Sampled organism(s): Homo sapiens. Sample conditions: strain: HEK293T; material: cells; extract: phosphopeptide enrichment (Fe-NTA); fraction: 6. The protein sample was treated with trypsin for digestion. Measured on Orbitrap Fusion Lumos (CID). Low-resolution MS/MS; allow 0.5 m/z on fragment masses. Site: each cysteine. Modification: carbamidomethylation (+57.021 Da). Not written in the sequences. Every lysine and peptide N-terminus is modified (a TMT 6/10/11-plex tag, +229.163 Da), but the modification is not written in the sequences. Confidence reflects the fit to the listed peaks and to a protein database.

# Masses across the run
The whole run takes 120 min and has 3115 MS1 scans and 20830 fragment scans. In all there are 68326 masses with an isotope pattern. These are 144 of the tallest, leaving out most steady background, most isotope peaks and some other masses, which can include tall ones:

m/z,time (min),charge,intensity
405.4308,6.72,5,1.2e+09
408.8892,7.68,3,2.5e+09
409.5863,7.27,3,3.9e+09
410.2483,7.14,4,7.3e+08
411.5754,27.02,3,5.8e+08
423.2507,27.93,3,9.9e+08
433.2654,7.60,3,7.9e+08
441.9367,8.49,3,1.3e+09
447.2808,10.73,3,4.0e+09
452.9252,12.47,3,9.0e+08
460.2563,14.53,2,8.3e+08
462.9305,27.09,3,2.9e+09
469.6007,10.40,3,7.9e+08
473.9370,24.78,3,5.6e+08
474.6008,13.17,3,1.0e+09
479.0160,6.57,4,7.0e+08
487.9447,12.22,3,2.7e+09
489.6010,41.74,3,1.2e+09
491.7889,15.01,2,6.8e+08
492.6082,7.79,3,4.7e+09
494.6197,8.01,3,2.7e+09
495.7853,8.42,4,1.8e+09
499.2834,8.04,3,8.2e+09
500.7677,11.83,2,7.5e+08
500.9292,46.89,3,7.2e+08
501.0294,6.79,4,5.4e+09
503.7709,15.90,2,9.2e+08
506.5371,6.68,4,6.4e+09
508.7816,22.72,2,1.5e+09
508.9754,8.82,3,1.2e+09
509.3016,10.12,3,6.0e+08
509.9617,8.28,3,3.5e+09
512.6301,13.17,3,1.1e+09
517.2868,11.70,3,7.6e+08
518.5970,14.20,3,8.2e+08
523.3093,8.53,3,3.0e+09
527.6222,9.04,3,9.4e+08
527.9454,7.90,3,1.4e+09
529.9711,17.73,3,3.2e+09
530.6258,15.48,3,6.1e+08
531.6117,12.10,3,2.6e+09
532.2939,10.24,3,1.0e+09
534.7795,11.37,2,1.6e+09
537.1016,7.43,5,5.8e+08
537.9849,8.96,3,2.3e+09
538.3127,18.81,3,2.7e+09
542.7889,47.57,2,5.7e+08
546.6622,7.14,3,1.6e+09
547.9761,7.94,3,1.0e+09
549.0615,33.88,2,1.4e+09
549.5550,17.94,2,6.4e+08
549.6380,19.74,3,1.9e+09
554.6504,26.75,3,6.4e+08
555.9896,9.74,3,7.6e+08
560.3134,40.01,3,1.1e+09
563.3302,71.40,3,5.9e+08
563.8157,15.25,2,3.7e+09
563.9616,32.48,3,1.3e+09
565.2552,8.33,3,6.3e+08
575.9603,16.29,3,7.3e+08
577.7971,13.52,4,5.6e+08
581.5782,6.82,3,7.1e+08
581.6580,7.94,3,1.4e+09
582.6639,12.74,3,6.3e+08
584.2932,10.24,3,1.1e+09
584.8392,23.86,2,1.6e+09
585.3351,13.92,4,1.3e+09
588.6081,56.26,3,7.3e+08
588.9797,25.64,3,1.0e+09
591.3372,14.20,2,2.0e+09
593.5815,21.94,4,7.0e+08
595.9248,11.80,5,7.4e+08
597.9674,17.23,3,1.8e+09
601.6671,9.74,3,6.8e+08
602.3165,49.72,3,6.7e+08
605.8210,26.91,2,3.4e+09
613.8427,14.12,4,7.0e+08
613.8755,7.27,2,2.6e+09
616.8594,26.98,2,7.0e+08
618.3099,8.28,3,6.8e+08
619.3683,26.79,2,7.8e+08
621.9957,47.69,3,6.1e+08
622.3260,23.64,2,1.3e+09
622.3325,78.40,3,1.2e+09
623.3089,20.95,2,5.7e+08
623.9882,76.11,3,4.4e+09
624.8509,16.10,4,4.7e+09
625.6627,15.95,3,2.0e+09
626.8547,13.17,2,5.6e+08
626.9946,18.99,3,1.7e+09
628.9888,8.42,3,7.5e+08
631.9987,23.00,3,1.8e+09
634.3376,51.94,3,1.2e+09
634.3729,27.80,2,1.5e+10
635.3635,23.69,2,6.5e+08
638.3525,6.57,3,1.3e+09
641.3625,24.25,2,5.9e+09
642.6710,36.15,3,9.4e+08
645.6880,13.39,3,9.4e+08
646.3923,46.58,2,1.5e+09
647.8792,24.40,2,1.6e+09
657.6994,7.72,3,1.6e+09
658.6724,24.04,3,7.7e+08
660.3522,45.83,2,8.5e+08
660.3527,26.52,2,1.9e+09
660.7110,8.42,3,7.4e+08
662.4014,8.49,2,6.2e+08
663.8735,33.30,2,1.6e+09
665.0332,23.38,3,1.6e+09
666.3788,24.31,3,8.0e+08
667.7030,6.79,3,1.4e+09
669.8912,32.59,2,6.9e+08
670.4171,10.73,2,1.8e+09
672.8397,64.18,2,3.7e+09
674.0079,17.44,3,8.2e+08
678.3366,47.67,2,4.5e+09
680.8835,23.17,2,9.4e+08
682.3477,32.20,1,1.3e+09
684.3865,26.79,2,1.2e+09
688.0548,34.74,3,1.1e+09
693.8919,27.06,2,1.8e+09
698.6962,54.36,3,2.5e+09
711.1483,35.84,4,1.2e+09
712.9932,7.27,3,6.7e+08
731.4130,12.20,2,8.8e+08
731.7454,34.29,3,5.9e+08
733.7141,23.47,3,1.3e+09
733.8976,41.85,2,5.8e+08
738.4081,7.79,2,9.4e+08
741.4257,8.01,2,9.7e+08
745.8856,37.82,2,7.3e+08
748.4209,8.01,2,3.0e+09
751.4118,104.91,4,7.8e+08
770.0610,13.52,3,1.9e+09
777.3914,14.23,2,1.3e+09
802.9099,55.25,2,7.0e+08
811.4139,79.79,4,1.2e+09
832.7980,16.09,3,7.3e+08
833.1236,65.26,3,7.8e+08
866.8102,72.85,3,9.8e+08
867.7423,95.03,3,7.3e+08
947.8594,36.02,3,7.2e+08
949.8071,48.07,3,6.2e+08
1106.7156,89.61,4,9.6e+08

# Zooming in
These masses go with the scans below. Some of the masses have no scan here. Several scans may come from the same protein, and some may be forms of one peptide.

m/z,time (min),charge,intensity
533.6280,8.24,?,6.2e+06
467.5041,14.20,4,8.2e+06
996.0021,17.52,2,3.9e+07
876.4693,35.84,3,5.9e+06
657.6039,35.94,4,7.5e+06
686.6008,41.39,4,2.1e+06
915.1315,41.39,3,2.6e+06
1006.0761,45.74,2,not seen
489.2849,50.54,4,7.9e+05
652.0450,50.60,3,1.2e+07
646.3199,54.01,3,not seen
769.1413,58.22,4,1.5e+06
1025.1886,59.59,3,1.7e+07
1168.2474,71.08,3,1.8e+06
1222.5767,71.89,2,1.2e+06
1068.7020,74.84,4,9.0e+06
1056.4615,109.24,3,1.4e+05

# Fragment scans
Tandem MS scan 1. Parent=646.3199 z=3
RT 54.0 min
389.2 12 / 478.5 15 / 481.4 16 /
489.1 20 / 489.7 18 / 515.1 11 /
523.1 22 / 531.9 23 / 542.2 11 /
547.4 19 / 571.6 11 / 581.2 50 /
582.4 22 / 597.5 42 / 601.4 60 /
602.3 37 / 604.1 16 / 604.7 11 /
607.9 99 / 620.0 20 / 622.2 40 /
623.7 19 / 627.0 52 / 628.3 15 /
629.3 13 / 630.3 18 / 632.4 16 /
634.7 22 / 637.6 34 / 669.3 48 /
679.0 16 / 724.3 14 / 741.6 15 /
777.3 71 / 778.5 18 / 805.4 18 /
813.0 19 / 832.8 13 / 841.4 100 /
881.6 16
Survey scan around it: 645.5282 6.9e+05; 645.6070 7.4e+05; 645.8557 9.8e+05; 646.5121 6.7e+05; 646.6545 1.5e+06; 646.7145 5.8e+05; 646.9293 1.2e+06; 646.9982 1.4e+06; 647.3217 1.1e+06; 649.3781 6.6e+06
Best match: WGQPPS(ph)PTPVPRPPD - 45%; else WGQPPSPT(ph)PVPRPPD - 35%; else something unlisted - 20%
Too few site-determining ions to place the modification firmly.
Fragment assignments under the best match:
389.2	y(7)++
481.4	b(7)-H3PO4++
531.9	b(8)-H3PO4++
581.2	y(5)
582.4	y(5) iso1
601.4	b(3)
669.3	y(12)++
679.0	b(10)++
777.3	y(7)
805.4	b(12)++ or b(13)-H3PO4++

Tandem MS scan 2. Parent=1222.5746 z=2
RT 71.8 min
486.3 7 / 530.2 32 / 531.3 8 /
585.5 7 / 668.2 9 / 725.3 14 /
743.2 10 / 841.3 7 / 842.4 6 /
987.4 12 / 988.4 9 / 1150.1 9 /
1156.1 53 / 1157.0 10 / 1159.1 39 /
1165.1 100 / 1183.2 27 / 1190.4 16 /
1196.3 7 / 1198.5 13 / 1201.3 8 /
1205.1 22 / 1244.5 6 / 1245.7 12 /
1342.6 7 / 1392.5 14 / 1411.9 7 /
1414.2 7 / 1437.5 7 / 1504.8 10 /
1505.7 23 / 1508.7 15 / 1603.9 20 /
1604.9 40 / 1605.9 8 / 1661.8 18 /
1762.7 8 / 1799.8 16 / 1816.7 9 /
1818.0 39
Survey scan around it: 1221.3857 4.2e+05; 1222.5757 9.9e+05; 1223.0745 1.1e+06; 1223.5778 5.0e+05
Best match: QQVSWEQEFLVGSS(ph)PGGSGR - 75%; else QQVSWEQEFLVGS(ph)SPGGSGR - 10%; else something unlisted - 15%
Too few site-determining ions to place the modification firmly.
Fragment assignments under the best match:
486.3	b(2)
530.2	y(6)
531.3	y(6) iso1
585.5	b(3)
743.2	y(9)-H3PO4
841.3	y(9)
987.4	b(6)
988.4	b(6) iso1
1244.5	b(8)
1504.8	b(10)
1603.9	b(11)
1816.7	b(14)-H3PO4

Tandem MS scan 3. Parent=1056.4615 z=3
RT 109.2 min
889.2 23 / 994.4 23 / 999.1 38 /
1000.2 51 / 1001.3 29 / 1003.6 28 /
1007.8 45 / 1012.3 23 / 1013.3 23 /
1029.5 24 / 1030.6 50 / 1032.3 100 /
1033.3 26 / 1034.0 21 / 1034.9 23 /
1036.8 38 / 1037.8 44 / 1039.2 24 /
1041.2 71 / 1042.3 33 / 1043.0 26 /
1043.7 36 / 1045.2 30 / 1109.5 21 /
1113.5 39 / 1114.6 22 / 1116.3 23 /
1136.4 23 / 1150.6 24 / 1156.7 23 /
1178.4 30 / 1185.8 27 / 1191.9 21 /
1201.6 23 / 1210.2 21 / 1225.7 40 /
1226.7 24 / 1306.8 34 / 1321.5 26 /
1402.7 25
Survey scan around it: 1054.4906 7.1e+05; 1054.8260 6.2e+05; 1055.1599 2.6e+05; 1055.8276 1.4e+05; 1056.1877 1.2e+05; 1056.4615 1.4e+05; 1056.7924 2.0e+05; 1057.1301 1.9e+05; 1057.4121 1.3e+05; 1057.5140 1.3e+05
Best match: no reliable match

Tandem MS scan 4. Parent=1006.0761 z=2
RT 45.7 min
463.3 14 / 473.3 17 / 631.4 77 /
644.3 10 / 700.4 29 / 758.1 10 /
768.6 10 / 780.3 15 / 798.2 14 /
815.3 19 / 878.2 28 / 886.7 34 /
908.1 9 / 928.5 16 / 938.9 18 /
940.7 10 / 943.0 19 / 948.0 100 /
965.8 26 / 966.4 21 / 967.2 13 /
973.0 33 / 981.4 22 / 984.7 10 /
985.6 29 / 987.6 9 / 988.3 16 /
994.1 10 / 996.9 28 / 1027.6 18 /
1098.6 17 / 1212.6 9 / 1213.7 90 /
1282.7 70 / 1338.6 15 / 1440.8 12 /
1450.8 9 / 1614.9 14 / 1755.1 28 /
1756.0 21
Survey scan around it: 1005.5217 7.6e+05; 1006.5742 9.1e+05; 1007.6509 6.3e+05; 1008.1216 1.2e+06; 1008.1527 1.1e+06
Best match: GKIEVLDS(ph)PASK - 99%
Fragment assignments:
463.3	y(2)
631.4	y(4)
644.3	b(2)
700.4	y(5)-H3PO4
780.3	y(5)-H2O
815.3	y(6)-H3PO4
886.7	b(4)
928.5	y(7)-H3PO4
985.6	b(5)
996.9	precursor-H2O++
1027.6	y(8)-H3PO4
1098.6	b(6)
1213.7	b(7)
1282.7	b(8)-H3PO4
1450.8	b(10)-H3PO4

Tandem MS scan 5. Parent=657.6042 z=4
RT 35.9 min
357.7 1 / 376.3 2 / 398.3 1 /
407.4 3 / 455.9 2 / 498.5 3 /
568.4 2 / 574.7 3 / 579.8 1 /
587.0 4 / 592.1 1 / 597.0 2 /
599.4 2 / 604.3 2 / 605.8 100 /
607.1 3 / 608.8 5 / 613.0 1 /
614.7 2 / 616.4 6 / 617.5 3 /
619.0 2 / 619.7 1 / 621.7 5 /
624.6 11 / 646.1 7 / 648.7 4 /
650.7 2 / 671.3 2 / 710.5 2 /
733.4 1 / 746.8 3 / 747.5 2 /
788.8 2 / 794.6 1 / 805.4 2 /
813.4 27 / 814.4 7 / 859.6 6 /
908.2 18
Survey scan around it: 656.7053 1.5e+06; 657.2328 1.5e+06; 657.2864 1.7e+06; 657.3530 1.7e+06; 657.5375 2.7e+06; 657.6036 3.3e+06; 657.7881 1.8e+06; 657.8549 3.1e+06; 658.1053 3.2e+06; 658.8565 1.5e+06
Best match: ASQTPVPPGAPS(ph)PDKDPAK - 90%
Fragment assignments:
599.4	b(4)-H2O
605.8	y(13)+++
813.4	b(6)
814.4	b(6) iso1
908.2	y(13)++

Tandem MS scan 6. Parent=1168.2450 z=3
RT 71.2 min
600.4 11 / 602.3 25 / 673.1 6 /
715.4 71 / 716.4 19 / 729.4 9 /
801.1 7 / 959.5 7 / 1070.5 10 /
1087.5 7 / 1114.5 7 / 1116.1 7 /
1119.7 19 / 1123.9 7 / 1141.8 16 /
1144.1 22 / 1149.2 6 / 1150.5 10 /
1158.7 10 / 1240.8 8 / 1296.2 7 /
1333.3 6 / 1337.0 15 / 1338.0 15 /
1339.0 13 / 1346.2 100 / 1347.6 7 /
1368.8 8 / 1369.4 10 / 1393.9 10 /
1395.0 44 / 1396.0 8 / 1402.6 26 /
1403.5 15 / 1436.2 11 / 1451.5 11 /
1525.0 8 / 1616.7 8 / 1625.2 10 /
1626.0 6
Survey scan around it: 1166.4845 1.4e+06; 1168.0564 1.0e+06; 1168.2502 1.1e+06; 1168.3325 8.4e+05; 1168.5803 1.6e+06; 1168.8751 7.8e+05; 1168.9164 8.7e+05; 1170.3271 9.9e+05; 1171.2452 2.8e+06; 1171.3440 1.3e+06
Best match: QLEDPNGSFS(ph)NAEMSELSVAQKPEK - 40%; else QLEDPNGS(ph)FSNAEMSELSVAQKPEK - 25%; else QLEDPNGSFSNAEMS(ph)ELSVAQKPEK - 20%; else something unlisted - 15%
Too few site-determining ions to place the modification firmly.
Fragment assignments under the best match:
600.4	b(3)
602.3	y(3)
673.1	y(8)++
715.4	b(4)
716.4	b(4) iso1
729.4	y(9)++
801.1	b(13)-H3PO4++
959.5	y(4)
1070.5	b(8)
1087.5	y(5)
1114.5	b(18)-H2O++
1158.7	y(6)
1346.2	y(20)++
1395.0	y(21)++
1402.6	b(22)-H3PO4++
1451.5	b(22)++

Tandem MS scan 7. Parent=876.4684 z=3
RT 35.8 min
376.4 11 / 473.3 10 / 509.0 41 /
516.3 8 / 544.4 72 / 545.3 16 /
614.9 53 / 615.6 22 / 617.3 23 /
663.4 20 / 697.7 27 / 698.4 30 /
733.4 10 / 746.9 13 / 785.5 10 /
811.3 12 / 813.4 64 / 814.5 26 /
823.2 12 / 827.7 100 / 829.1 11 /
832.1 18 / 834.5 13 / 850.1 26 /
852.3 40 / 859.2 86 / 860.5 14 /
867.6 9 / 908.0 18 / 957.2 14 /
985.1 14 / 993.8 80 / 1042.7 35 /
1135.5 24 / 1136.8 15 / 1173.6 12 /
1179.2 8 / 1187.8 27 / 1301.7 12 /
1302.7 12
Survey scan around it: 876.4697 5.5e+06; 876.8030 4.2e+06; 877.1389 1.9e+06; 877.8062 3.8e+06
Best match: ASQTPVPPGAPS(ph)PDKDPAK - 99%
Fragment assignments:
376.4	y(1)
509.0	y(5)++
516.3	b(3)
544.4	y(3)
545.3	y(3) iso1
614.9	y(7)++
617.3	b(4)
733.4	y(10)-H3PO4++
746.9	y(9)++
785.5	a(6)
811.3	y(11)++
813.4	b(6)
814.5	b(6) iso1
859.2	y(12)++ or y(13)-H3PO4++
908.0	y(13)++
957.2	y(15)-H3PO4++ or y(14)++
985.1	b(15)++
993.8	b(16)-H3PO4++
1042.7	b(16)++
1135.5	b(10)
1301.7	b(12)-H3PO4
1302.7	b(12)-H3PO4 iso1

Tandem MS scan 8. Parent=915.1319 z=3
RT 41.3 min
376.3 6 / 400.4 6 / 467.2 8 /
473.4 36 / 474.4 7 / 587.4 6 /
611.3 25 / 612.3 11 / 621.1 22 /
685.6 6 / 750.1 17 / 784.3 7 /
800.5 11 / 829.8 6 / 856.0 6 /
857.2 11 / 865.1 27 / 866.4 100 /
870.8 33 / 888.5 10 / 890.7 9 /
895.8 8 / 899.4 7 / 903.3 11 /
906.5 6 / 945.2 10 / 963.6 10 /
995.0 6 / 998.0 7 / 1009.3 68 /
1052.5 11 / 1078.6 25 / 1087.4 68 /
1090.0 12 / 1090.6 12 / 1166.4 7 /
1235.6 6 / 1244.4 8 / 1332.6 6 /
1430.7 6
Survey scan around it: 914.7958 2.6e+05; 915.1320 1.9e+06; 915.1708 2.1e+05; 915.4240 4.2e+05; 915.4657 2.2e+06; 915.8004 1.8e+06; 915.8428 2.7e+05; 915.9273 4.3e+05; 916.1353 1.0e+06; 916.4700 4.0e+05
Best match: KPLSLAGDEETECQSS(ph)PK - 95%
Fragment assignments:
376.3	y(1)
473.4	y(2)
474.4	y(2) iso1
587.4	b(1)
621.1	b(8)++
685.6	b(9)++
750.1	b(10)++
800.5	b(11)++
856.0	b(12)-H2O++
865.1	b(12)++ or y(13)-H2O++
866.4	b(4)-H2O
945.2	b(13)++
1009.3	b(14)++
1052.5	b(15)++
1087.4	b(16)-H3PO4++

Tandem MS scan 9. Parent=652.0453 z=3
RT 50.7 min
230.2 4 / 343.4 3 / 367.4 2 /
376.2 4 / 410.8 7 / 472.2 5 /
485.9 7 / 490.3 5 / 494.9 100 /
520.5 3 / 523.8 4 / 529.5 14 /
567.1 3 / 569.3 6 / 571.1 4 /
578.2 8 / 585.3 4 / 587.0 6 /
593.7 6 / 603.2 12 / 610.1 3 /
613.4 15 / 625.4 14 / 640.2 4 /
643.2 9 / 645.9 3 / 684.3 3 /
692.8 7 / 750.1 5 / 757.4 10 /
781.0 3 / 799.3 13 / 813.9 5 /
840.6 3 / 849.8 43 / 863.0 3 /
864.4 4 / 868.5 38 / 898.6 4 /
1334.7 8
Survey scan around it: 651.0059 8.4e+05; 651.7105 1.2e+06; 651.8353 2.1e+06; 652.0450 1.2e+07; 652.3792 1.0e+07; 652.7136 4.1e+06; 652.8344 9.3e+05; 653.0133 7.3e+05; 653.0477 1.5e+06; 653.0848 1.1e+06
Best match: IEVLDS(ph)PASKK - 99%
Fragment assignments:
367.4	y(2)++
376.2	y(1)
410.8	y(3)++
472.2	b(2)
485.9	y(5)-H2O++
494.9	y(5)++
529.5	y(6)-H3PO4++
569.3	y(6)-H2O++
571.1	b(3)
578.2	y(6)++
587.0	y(7)-H3PO4++
643.2	y(8)-H3PO4++
684.3	b(4)
757.4	y(10)-H3PO4++
781.0	b(10)-H2O++
799.3	b(5)
868.5	b(6)-H3PO4

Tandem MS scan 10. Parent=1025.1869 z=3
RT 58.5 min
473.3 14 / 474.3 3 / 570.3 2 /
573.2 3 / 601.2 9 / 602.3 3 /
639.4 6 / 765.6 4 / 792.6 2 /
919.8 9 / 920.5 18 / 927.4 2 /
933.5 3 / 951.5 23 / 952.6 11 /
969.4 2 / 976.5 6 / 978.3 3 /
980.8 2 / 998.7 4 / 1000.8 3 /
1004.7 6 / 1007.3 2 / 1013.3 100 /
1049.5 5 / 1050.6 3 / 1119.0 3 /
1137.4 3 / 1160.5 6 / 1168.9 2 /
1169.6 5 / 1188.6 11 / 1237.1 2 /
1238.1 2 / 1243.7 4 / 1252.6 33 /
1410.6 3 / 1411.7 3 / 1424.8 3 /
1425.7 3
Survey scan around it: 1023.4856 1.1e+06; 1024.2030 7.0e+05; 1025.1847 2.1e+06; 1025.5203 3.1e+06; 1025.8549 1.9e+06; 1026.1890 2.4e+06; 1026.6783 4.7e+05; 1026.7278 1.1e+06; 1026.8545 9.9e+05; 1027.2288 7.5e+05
Best match: WGQPPSPTPVPRPPDADPNTPS(ph)PK - 80%; else WGQPPSPTPVPRPPDADPNT(ph)PSPK - 5%
Too few site-determining ions to place the modification firmly.
Fragment assignments under the best match:
473.3	y(2) or b(2)
573.2	a(3)
601.2	b(3)
602.3	b(3) iso1
639.4	y(4)-H3PO4
765.6	b(12)++
919.8	b(15)++
951.5	y(7)-H3PO4 or a(7)
1013.3	b(17)++
1049.5	y(7)
1050.6	y(7) iso1
1188.6	y(20)++
1237.1	y(21)++
1252.6	y(10)-H3PO4 or b(22)-H3PO4++

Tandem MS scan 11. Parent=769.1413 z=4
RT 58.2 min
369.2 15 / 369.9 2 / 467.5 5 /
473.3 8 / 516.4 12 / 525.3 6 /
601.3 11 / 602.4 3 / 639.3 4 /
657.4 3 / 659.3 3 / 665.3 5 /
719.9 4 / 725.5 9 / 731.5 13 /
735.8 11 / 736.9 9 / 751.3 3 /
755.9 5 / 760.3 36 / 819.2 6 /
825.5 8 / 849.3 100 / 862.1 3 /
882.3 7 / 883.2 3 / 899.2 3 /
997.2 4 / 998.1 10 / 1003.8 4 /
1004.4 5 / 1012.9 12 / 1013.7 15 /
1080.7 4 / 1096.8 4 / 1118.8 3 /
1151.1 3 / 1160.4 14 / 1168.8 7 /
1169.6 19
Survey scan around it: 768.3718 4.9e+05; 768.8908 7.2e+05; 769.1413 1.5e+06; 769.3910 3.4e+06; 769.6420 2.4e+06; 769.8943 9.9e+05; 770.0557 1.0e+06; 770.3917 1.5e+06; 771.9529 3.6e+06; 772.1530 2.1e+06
Best match: WGQPPSPTPVPRPPDADPNTPS(ph)PK - 60%; else WGQPPSPTPVPRPPDADPNT(ph)PSPK - 25%
Too few site-determining ions to place the modification firmly.
Fragment assignments under the best match:
369.2	y(4)++
473.3	y(2) or b(2)
525.3	y(7)++
601.3	b(3)
602.4	b(3) iso1
639.3	y(4)-H3PO4
725.5	y(18)-H2O+++
731.5	y(18)+++
760.3	y(20)-H3PO4+++ or y(19)+++
882.3	b(6)
883.2	b(6) iso1
1012.9	b(17)++
1080.7	b(8)
1096.8	y(18)++
1118.8	b(19)++
1169.6	b(20)++

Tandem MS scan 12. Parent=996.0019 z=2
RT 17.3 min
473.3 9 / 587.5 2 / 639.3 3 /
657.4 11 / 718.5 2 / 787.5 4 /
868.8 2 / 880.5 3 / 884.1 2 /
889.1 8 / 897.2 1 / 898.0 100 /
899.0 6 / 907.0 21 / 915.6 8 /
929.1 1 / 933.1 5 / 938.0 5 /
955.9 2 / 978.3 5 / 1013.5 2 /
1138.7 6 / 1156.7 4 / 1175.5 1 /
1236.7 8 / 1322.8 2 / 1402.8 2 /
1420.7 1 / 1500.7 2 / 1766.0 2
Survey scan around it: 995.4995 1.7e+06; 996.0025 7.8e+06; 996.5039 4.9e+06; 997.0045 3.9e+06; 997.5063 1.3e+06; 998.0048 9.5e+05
Best match: KMS(ph)QPGS(ph)PSPK - 80%; else KMS(ph)QPGSPS(ph)PK - 20%
Too few site-determining ions to place the modification firmly.
Fragment assignments under the best match:
473.3	y(2)
587.5	b(1)
639.3	y(4)-H2O
657.4	y(4)
718.5	b(2)
787.5	b(3)-H3PO4
880.5	y(7)-H3PO4
915.6	b(4)-H3PO4
1013.5	b(4)
1175.5	y(9)-H3PO4
1236.7	b(7)-H3PO4
1420.7	b(9)-H3PO4
1500.7	b(9)-H2O

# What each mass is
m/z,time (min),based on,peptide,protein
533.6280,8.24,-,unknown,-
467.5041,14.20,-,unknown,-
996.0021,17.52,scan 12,KMS(ph)QPGS(ph)PSPK (site uncertain),CHD4
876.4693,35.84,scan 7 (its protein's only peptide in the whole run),ASQTPVPPGAPS(ph)PDKDPAK,ZFHX3 (rests on one peptide)
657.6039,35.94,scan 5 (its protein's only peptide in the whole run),ASQTPVPPGAPS(ph)PDKDPAK,ZFHX3 (rests on one peptide)
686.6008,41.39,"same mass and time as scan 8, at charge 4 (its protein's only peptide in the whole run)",KPLSLAGDEETECQSS(ph)PK,TRPT1 (rests on one peptide)
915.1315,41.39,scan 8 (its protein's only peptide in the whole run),KPLSLAGDEETECQSS(ph)PK,TRPT1 (rests on one peptide)
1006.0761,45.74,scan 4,GKIEVLDS(ph)PASK,NOPCHAP1
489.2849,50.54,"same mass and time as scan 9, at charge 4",IEVLDS(ph)PASKK,NOPCHAP1
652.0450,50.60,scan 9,IEVLDS(ph)PASKK,NOPCHAP1
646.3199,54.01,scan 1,WGQPPS(ph)PTPVPRPPD (only a guess),"CHD4, if the peptide is right"
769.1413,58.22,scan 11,WGQPPSPTPVPRPPDADPNTPS(ph)PK (site uncertain),CHD4
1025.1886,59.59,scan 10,WGQPPSPTPVPRPPDADPNTPS(ph)PK (site uncertain),CHD4
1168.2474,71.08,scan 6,QLEDPNGSFS(ph)NAEMSELSVAQKPEK (site uncertain),ZC3H14
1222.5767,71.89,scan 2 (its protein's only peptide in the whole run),QQVSWEQEFLVGSS(ph)PGGSGR (site uncertain),SPINDOC (rests on one peptide)
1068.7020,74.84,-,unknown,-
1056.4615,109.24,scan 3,unknown,-

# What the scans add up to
- Scans 4 and 9: 2 peptides of NOP protein chaperone 1 (NOPCHAP1, Q8N5I9). These scans cover residues 171-183 of its 185 residues.
- Scans 10, 11 and 12: 2 peptides of Chromodomain-helicase-DNA-binding protein 4 (CHD4, Q14839). These scans cover residues 510-533 and 1529-1539 of its 1912 residues. Scan 1 may belong here too.